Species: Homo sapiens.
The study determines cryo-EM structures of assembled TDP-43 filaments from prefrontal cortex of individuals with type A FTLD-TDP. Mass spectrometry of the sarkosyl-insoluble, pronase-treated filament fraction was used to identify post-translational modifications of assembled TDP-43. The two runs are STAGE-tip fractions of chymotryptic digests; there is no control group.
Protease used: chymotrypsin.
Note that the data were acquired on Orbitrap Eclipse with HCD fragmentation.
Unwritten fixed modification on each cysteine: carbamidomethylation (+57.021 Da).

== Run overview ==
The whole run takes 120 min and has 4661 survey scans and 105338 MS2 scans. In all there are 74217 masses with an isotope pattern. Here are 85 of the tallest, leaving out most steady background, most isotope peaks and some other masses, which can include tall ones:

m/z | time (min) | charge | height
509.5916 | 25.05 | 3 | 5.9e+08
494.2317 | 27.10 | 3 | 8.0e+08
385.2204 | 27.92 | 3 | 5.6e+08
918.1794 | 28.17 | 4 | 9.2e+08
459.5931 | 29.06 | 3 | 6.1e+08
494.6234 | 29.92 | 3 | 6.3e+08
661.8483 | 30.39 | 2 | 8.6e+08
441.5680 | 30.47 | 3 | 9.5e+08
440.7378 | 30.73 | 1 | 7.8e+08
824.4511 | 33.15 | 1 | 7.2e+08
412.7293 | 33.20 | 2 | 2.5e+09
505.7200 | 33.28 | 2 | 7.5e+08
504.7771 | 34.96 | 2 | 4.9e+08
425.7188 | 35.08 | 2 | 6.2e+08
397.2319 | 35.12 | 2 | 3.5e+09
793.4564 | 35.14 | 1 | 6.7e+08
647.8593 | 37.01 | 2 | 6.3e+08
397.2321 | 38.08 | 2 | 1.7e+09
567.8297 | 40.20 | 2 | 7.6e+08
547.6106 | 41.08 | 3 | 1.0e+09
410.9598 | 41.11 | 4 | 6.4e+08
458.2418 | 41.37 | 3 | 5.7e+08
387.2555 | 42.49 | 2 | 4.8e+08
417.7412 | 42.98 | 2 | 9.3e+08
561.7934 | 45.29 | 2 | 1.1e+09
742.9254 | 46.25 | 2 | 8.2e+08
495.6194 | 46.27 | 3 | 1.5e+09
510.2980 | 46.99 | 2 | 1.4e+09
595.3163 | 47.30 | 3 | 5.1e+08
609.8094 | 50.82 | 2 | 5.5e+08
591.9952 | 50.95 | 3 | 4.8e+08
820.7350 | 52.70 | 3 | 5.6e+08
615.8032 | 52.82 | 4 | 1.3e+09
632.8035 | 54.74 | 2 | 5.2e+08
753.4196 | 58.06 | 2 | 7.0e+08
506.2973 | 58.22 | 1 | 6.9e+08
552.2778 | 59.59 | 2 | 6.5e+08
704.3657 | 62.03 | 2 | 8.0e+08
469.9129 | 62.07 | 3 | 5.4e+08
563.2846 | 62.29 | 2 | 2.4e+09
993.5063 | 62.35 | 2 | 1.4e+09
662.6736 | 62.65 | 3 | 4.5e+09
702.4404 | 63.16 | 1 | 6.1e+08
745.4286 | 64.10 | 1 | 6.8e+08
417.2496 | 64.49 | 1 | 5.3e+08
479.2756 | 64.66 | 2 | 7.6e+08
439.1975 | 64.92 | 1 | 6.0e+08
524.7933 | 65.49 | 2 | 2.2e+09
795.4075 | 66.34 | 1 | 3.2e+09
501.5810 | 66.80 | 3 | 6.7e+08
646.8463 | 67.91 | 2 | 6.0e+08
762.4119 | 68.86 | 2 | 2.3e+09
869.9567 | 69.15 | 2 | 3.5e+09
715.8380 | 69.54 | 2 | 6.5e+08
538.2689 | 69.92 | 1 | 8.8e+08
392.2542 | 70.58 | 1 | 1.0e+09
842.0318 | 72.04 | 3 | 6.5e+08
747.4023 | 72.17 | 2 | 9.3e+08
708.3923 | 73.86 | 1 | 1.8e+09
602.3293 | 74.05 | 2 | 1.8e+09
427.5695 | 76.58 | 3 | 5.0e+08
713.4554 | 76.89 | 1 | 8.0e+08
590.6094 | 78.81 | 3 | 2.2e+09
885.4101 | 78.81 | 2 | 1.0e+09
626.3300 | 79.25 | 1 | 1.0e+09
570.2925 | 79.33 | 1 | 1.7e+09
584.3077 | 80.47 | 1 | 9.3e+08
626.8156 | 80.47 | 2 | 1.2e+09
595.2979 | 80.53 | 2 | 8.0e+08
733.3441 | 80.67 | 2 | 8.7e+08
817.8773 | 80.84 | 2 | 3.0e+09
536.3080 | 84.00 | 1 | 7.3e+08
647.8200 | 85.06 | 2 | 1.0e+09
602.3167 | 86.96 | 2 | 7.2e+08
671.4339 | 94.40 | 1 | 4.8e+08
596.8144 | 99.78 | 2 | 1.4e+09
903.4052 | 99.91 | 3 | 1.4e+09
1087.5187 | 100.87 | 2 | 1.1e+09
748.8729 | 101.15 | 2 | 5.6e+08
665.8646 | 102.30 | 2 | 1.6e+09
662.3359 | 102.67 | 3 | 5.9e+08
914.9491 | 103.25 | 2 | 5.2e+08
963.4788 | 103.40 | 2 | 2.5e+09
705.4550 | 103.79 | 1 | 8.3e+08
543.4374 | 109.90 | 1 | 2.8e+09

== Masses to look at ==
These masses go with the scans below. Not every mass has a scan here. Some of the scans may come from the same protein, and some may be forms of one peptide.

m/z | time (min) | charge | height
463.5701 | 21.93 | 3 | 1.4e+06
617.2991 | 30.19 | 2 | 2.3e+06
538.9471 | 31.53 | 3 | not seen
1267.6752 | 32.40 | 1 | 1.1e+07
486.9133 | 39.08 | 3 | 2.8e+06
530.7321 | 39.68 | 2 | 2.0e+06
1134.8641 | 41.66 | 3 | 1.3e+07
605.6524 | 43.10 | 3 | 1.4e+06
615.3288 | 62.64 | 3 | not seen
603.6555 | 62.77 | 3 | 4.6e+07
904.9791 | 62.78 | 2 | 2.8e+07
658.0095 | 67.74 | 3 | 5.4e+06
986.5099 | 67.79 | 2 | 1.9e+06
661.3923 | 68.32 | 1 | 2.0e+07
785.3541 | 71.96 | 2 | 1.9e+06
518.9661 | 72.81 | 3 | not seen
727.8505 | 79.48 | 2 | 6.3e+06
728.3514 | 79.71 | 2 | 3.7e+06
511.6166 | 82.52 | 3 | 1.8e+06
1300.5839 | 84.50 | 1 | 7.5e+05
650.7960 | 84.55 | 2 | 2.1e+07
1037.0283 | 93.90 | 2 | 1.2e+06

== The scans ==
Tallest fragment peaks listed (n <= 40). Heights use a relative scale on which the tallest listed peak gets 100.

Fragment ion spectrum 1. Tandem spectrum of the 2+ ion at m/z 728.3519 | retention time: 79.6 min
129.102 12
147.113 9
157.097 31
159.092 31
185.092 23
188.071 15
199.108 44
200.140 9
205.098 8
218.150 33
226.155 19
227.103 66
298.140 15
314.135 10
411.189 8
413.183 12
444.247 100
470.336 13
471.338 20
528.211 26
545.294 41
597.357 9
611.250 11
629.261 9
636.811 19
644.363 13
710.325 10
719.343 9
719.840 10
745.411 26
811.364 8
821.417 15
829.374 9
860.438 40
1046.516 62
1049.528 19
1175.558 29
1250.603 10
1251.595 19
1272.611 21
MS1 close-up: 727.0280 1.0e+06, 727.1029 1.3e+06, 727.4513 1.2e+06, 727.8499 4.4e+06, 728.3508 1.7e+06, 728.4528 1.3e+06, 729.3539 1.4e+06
Call: SFIRSTELDSNW isolated at M+1 - 0.80
Protein: ADP-ribosylation factor GTPase-activating protein 2 (ARFGAP2, Q8N6H7) (or a close relative), if the peptide is right
Labelled peaks:
mz,ion
159.092,immonium W
205.098,y1
719.343,parent-NH3^2+
719.840,parent-NH3^2+ M+1
821.417,b7
1049.528,b9
1250.603,b11

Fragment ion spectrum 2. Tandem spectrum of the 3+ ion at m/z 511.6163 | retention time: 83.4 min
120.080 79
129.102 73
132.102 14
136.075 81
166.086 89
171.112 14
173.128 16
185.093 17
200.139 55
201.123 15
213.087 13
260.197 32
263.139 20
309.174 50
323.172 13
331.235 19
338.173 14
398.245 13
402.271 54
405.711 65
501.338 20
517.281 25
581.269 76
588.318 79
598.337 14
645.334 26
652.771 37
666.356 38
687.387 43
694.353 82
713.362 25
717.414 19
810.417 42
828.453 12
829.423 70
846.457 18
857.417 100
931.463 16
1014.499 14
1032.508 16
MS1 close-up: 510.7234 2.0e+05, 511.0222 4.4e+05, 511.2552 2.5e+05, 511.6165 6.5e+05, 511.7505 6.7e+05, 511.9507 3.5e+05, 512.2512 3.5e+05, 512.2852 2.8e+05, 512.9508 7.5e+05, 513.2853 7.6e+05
Call: KSLGMAVEDTVAAKL - 0.99
Protein: Ketimine reductase mu-crystallin (CRYM, Q14894)
Labelled peaks:
mz,ion
132.102,y1
260.197,y2
331.235,y3
402.271,y4
501.338,y5
517.281,b5
588.318,b6
687.387,b7
717.414,y7
828.453,y8-H2O
829.423,y8-NH3
846.457,y8
931.463,b9
1014.499,b10-H2O
1032.508,b10

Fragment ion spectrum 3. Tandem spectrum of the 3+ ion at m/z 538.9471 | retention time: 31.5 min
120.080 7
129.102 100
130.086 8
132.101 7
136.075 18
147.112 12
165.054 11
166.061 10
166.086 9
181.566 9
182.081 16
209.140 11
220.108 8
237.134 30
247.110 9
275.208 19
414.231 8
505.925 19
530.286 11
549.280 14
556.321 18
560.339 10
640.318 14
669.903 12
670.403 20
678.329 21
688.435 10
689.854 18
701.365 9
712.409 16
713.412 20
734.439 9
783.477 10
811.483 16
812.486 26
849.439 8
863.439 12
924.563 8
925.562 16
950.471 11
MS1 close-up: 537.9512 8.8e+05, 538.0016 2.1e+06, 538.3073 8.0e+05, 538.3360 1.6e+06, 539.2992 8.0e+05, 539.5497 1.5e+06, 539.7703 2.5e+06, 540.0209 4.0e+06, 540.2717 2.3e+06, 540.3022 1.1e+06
Call: VHVTDLSGKETICR - 0.90
Protein: Small ribosomal subunit protein uS11 (RPS14, P62263)
Labelled peaks:
mz,ion
209.140,a2
237.134,b2
505.925,y13^3+
549.280,y4
640.318,y11^2+
678.329,y5
689.854,y12^2+
863.439,y7
950.471,y8

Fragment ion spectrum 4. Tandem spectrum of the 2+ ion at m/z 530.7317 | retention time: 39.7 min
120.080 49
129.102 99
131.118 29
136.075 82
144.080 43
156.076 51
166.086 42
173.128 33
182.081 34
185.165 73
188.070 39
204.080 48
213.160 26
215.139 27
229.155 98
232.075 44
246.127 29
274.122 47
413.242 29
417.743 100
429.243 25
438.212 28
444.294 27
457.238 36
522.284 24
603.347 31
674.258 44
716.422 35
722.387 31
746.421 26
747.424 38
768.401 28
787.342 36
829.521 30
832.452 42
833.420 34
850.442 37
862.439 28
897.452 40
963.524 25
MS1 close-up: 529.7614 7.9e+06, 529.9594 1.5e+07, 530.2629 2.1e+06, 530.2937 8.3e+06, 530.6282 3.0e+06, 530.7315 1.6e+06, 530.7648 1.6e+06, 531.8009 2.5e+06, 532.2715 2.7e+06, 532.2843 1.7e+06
Call: LCIDCSGVH - 0.75
Protein: ADP-ribosylation factor GTPase-activating protein 2 (ARFGAP2, Q8N6H7), if the peptide is right
Labelled peaks:
mz,ion
156.076,y1
246.127,a2
274.122,b2
674.258,y6
787.342,y7

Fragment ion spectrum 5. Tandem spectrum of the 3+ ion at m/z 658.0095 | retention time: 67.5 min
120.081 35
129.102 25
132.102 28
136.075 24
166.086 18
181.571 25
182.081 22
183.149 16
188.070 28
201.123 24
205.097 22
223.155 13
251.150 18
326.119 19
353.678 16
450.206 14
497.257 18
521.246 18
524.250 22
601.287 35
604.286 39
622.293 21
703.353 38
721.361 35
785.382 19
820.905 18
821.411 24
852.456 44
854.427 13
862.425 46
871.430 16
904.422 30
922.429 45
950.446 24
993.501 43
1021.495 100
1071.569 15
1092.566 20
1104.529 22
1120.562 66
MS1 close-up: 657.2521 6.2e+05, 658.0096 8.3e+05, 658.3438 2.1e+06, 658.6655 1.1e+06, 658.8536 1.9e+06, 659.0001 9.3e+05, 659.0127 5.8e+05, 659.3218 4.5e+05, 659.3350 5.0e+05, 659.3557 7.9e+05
Call: YEDRGITSVVPSHQATVL - 0.90
Protein: Ketimine reductase mu-crystallin (CRYM, Q14894)
Labelled peaks:
mz,ion
132.102,y1
136.075,immonium Y
201.123,internal TV
450.206,internal PSHQ
521.246,internal PSHQA
622.293,internal PSHQAT
721.361,b13^2+
785.382,b14^2+
820.905,b15^2+
821.411,b15^2+ M+1
852.456,y8
862.425,b16-H2O^2+
871.430,b16^2+
904.422,b8-H2O
922.429,b8
993.501,a9
1021.495,b9
1092.566,a10
1120.562,b10

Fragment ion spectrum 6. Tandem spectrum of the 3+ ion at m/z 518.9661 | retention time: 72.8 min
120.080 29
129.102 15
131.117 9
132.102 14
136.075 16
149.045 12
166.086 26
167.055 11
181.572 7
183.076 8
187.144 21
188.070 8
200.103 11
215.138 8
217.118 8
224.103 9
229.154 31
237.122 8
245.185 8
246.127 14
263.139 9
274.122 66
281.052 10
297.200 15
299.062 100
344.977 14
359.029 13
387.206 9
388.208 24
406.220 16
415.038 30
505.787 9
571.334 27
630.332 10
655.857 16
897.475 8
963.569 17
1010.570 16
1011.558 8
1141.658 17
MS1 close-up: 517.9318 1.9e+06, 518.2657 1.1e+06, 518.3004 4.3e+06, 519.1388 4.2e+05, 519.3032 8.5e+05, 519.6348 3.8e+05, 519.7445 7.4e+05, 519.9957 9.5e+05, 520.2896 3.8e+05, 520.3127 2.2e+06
Call: AQTIPTKDRLEGLL - 0.90
Protein: Methylglutaconyl-CoA hydratase, mitochondrial (AUH, Q13825)
Labelled peaks:
mz,ion
132.102,y1
183.076,b2-NH3
200.103,b2
245.185,y2
571.334,y10^2+
655.857,b12^2+
1011.558,b9
1141.658,y10

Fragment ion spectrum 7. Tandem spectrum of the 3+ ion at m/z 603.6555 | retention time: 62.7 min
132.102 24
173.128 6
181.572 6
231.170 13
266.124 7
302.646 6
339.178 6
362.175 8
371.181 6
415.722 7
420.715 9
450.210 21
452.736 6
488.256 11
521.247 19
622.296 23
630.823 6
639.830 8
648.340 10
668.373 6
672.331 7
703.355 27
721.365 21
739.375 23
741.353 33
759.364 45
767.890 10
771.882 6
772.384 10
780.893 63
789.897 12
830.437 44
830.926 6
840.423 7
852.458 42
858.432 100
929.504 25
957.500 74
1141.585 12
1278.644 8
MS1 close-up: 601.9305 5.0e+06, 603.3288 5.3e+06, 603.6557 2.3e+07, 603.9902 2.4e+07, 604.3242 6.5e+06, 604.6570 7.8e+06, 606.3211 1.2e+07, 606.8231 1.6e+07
Compared with scan 5, this peptide measures about 163.06 Da lighter. The peaks in common include that scan's y1 and y8. Shifted by that mass, divided by the ion's charge: scan 5's b8 to 759.364 (b7 here), b9 to 858.432 (b8 here), b10 to 957.500 (b9 here), b13^2+ to 639.830 (b12^2+ here), b15^2+ to 739.375 (b14^2+ here).
Call: EDRGITSVVPSHQATVL - 0.99
Protein: Ketimine reductase mu-crystallin (CRYM, Q14894)
Labelled peaks:
mz,ion
132.102,y1
231.170,y2
266.124,internal HQ
371.181,b7-H2O^2+
420.715,b8-H2O^2+
450.210,internal PSHQ
521.247,internal PSHQA
622.296,internal PSHQAT
630.823,b12-H2O^2+
639.830,b12^2+
668.373,y6
672.331,b6
739.375,b14^2+
741.353,b7-H2O
759.364,b7
780.893,b15-H2O^2+
789.897,b15^2+
830.437,a8
830.926,b16-NH3^2+
840.423,b8-H2O
852.458,y8
858.432,b8
929.504,a9
957.500,b9
1141.585,b11
1278.644,b12

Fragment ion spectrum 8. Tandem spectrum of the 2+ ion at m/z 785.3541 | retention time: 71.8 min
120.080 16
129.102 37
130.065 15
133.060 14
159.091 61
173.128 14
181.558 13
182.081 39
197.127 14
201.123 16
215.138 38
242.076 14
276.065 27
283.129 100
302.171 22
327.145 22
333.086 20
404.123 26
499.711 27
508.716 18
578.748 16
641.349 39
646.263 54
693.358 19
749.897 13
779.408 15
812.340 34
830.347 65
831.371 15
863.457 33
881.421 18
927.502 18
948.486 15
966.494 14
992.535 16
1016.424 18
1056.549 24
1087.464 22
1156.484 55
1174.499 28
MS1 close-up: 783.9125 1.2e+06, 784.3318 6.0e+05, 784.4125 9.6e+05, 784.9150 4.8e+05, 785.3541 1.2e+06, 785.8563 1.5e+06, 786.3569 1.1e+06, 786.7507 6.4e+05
Call: DCGAKNPSWASITY - 0.99
Protein: ADP-ribosylation factor GTPase-activating protein 2 (ARFGAP2, Q8N6H7) (or a close relative)
Labelled peaks:
mz,ion
159.091,immonium W
173.128,internal SI-CO
182.081,y1
197.127,internal IT-H2O
201.123,internal SI
215.138,internal IT
276.065,b2
283.129,y2
302.171,internal SIT
333.086,b3
404.123,b4
499.711,b9-H2O^2+
508.716,b9^2+
578.748,b11-H2O^2+
646.263,b6
812.340,b8-H2O
830.347,b8
1016.424,b9
1087.464,b10
1156.484,b11-H2O
1174.499,b11

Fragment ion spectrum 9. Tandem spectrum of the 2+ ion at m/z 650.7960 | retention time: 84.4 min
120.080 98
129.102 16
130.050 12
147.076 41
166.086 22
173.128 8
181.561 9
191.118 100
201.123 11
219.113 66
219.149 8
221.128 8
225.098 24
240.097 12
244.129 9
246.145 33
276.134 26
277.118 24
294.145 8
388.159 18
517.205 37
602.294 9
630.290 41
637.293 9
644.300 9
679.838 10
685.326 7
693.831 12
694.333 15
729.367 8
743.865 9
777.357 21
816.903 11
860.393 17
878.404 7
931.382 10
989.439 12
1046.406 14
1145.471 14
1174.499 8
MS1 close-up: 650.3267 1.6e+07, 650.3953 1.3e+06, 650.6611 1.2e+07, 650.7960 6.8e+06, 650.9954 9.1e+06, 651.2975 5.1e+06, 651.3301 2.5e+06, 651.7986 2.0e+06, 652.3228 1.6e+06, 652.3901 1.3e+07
Call: SHYEIFTEQF - 0.99
Protein: Ketimine reductase mu-crystallin (CRYM, Q14894)
Labelled peaks:
mz,ion
120.080,immonium F
166.086,y1
225.098,b2
276.134,y2-H2O
277.118,y2-NH3
294.145,y2
388.159,b3
517.205,b4
602.294,a5
630.290,b5
777.357,b6
860.393,b7-H2O
878.404,b7
989.439,b8-H2O

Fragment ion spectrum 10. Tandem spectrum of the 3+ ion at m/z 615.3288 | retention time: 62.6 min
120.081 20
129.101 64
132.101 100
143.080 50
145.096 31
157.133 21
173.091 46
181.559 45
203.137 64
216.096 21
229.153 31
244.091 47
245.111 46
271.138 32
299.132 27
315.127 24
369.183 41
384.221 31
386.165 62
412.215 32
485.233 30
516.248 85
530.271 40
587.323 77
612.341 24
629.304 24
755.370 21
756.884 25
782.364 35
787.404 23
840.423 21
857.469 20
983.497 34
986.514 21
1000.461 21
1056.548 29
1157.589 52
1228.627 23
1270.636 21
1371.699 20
Call: AAQDVAQRCKELGITAL - 0.99
Protein: Small ribosomal subunit protein uS11 (RPS14, P62263)
Labelled peaks:
mz,ion
132.101,y1
143.080,b2
203.137,y2
271.138,b3
315.127,internal AQD
386.165,b4
485.233,b5
629.304,b11^2+
787.404,y14^2+
840.423,b8
986.514,y9-H2O
1000.461,b9

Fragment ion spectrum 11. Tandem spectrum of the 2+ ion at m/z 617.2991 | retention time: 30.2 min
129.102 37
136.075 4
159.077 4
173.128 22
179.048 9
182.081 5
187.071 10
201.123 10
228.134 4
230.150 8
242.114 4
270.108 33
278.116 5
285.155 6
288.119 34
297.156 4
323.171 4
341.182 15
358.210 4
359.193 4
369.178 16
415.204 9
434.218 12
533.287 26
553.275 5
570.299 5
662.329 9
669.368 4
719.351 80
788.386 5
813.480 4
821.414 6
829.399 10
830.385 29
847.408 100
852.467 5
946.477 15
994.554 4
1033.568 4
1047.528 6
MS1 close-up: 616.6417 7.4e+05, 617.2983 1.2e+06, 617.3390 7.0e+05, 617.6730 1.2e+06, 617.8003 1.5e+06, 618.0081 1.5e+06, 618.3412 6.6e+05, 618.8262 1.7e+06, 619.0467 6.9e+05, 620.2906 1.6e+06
Call: ADTVQGEVRVC - 0.99
Protein: Ketimine reductase mu-crystallin (CRYM, Q14894)
Labelled peaks:
mz,ion
159.077,a2
173.128,internal TV-CO
179.048,y1
187.071,b2
201.123,internal TV
228.134,internal VQ
270.108,b3-H2O
278.116,y2
285.155,internal VQG
288.119,b3
369.178,b4-H2O
415.204,y7-H2O^2+
434.218,y3
533.287,y4
662.329,y5
719.351,y6
829.399,y7-H2O
830.385,y7-NH3
847.408,y7
946.477,y8
1047.528,y9

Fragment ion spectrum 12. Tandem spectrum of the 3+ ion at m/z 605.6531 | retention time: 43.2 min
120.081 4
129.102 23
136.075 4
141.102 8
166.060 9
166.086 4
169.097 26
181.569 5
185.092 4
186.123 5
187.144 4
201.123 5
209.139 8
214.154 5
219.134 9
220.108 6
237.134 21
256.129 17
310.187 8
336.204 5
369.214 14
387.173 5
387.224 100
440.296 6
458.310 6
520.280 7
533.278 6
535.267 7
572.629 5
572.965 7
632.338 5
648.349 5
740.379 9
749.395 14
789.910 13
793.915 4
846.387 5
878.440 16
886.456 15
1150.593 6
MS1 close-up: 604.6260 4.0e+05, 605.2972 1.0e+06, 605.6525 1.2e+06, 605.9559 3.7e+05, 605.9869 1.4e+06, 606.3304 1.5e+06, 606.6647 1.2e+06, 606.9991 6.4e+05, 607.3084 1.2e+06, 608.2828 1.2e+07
Against scan 3, this peptide measures about 200.12 Da heavier. The peaks in common include scan 3's b2. Moved by the same mass, divided by the ion's charge: scan 3's y4 to 749.395 (y6 here), y5 to 878.440 (y7 here), y8 to 1150.593 (y10 here), y11^2+ to 740.379 (y13^2+ here), y12^2+ to 789.910 (y14^2+ here).
Call: VHVTDLSGKETICRVT - 0.99
Protein: Small ribosomal subunit protein uS11 (RPS14, P62263)
Labelled peaks:
mz,ion
201.123,y2-H2O
209.139,a2
219.134,y2
237.134,b2
336.204,b3
535.267,y4
572.629,y15^3+
572.965,y15^3+ M+1
632.338,y11^2+
648.349,y5
740.379,y13^2+
749.395,y6
789.910,y14^2+
878.440,y7
1150.593,y10

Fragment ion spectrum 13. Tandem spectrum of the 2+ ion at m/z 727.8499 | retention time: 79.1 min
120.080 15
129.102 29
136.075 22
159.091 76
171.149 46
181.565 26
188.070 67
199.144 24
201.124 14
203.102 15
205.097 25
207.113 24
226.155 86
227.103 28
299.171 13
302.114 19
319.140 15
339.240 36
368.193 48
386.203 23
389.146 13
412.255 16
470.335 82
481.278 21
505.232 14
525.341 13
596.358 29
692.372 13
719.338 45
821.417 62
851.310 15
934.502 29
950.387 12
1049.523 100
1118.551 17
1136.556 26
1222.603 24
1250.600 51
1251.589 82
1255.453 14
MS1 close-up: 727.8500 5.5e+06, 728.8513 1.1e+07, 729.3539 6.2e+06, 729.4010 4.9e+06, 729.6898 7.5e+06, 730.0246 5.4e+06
Call: SFIRSTELDSNW - 0.99
Protein: ADP-ribosylation factor GTPase-activating protein 2 (ARFGAP2, Q8N6H7) (or a close relative)
Labelled peaks:
mz,ion
120.080,immonium F
159.091,immonium W
205.097,y1
207.113,a2
302.114,y2-NH3
319.140,y2
389.146,y3-NH3
692.372,b6
719.338,parent-NH3^2+
821.417,b7
934.502,b8
1049.523,b9
1118.551,b10-H2O
1136.556,b10
1222.603,a11
1250.600,b11

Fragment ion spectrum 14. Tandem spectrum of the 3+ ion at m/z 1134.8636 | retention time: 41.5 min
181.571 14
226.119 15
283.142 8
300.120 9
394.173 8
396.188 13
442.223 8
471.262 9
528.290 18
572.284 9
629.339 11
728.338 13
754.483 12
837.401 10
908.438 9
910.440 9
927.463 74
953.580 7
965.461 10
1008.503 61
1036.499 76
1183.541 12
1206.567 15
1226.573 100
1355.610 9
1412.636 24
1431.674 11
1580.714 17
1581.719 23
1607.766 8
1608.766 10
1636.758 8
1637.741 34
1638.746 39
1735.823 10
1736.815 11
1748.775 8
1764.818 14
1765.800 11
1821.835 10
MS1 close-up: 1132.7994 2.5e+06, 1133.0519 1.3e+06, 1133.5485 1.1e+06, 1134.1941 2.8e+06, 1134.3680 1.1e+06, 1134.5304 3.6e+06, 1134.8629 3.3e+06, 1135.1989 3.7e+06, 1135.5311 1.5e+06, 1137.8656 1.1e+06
Call: DAPATEPSGTQQPAPSTESSGLAQPEHGPNTDLL isolated at M+2 - 0.25; QLQRDYTYMTQCLQEERYRYERLEE isolated at M+2 - 0.05
Protein: ADP-ribosylation factor GTPase-activating protein 2 (ARFGAP2, Q8N6H7), if the peptide is right
Labelled peaks, taking the likeliest candidate:
mz,ion
1183.541,b12
1431.674,b15-NH3
1607.766,y32^2+
1608.766,a17
1636.758,b17
1748.775,b18-NH3
1764.818,y17
1765.800,b18

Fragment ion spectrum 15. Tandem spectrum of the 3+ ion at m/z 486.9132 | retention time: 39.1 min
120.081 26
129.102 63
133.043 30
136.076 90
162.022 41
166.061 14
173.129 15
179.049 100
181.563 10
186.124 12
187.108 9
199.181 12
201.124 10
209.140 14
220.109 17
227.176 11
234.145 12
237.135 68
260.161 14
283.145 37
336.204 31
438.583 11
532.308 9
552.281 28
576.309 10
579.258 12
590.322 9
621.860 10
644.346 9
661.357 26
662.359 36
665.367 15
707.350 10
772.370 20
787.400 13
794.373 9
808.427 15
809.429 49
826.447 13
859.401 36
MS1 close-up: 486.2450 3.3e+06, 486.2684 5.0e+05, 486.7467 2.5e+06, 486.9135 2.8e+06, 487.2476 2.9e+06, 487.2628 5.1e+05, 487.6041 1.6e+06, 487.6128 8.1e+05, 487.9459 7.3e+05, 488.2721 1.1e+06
Compared with scan 3, the neutral mass is about 156.10 Da lighter. The peaks in common include scan 3's b2. Shifted by that mass: that scan's y7 to 707.350 (y6 here), y8 to 794.373 (y7 here).
Call: VHVTDLSGKETIC - 0.99
Protein: Small ribosomal subunit protein uS11 (RPS14, P62263)
Labelled peaks:
mz,ion
133.043,immonium C(cam)
179.049,y1
209.140,a2
237.135,b2
336.204,b3
552.281,b5
665.367,b6
707.350,y6
794.373,y7
809.429,b8

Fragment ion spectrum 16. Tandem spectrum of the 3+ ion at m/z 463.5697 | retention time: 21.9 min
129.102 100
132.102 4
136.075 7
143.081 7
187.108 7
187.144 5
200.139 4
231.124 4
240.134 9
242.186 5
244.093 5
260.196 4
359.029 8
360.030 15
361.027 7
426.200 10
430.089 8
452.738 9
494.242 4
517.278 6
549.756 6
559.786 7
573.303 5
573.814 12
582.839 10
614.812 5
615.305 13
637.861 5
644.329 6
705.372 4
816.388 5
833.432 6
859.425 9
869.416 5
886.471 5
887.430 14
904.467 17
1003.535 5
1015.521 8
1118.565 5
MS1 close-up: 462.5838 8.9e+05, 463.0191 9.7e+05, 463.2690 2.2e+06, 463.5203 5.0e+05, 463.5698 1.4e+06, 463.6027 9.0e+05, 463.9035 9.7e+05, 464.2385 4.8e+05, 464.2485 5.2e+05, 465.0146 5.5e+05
Call: AAQDVAQRCKEL - 0.99
Protein: Small ribosomal subunit protein uS11 (RPS14, P62263)
Labelled peaks:
mz,ion
132.102,y1
143.081,b2
452.738,y7^2+
559.786,y9^2+
614.812,y10-H2O^2+
615.305,y10-NH3^2+
705.372,y5
833.432,y6
887.430,y7-NH3
904.467,y7
1003.535,y8
1118.565,y9

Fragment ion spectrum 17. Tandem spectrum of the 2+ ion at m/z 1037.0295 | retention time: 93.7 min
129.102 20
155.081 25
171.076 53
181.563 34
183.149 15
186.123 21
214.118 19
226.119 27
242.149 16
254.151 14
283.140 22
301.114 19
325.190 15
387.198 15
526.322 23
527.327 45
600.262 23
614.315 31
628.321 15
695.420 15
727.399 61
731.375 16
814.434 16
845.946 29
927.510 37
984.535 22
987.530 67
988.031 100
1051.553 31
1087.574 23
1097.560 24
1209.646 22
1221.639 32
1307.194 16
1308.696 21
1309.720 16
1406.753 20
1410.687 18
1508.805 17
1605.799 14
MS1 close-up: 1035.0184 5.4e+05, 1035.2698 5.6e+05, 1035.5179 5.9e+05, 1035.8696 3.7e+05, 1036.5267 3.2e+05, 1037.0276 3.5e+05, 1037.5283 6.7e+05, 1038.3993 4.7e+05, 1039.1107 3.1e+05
Call: KEEQVISLGPQVAEGENVF - 0.90
Protein: Small ribosomal subunit protein uS11 (RPS14, P62263)
Labelled peaks:
mz,ion
283.140,internal GPQ
301.114,internal GEN
325.190,internal PQV
614.315,b5
727.399,b6
814.434,b7
927.510,b8
984.535,b9
1209.646,b11
1308.696,b12
1508.805,b14

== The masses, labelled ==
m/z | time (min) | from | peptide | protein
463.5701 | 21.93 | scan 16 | AAQDVAQRCKEL | RPS14
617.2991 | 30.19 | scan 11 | ADTVQGEVRVC | CRYM
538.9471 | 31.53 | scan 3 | VHVTDLSGKETICR | RPS14
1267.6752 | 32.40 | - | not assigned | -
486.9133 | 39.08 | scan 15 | VHVTDLSGKETIC | RPS14
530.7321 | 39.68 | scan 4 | LCIDCSGVH (uncertain) | ARFGAP2, if the peptide is right
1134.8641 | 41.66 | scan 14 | DAPATEPSGTQQPAPSTESSGLAQPEHGPNTDLL isolated at M+2 (only a guess) | ARFGAP2, if the peptide is right
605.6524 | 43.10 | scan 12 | VHVTDLSGKETICRVT | RPS14
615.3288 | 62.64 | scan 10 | AAQDVAQRCKELGITAL | RPS14
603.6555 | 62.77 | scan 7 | EDRGITSVVPSHQATVL | CRYM
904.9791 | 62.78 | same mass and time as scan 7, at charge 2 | EDRGITSVVPSHQATVL | CRYM
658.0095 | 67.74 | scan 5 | YEDRGITSVVPSHQATVL | CRYM
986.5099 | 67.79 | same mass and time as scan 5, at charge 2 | YEDRGITSVVPSHQATVL | CRYM
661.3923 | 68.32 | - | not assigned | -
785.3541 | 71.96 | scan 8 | DCGAKNPSWASITY | ARFGAP2 (or a close relative)
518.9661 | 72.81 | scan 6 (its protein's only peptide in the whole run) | AQTIPTKDRLEGLL | AUH (rests on one peptide)
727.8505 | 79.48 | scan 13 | SFIRSTELDSNW | ARFGAP2 (or a close relative)
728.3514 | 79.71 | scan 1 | SFIRSTELDSNW isolated at M+1 (uncertain) | ARFGAP2 (or a close relative), if the peptide is right
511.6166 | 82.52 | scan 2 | KSLGMAVEDTVAAKL | CRYM
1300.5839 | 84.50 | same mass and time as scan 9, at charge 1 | SHYEIFTEQF | CRYM
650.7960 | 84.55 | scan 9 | SHYEIFTEQF | CRYM
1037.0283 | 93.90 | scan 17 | KEEQVISLGPQVAEGENVF | RPS14

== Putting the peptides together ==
- Scans 2, 5, 7, 9 and 11: 5 peptides of Ketimine reductase mu-crystallin (CRYM, Q14894). These scans cover residues 80-97, 150-159, 178-188 and 291-305 of its 314 residues.
- Scans 3, 10, 12, 15, 16 and 17: 6 peptides of Small ribosomal subunit protein uS11 (RPS14, P62263). These scans cover residues 10-28, 42-57 and 77-93 of its 151 residues.
- Scans 8 and 13: 2 peptides of ADP-ribosylation factor GTPase-activating protein 2 (ARFGAP2, Q8N6H7). These scans cover residues 28-41 and 61-72 of its 521 residues. Each could also come from a close relative. Scans 1, 4 and 14 may belong here too.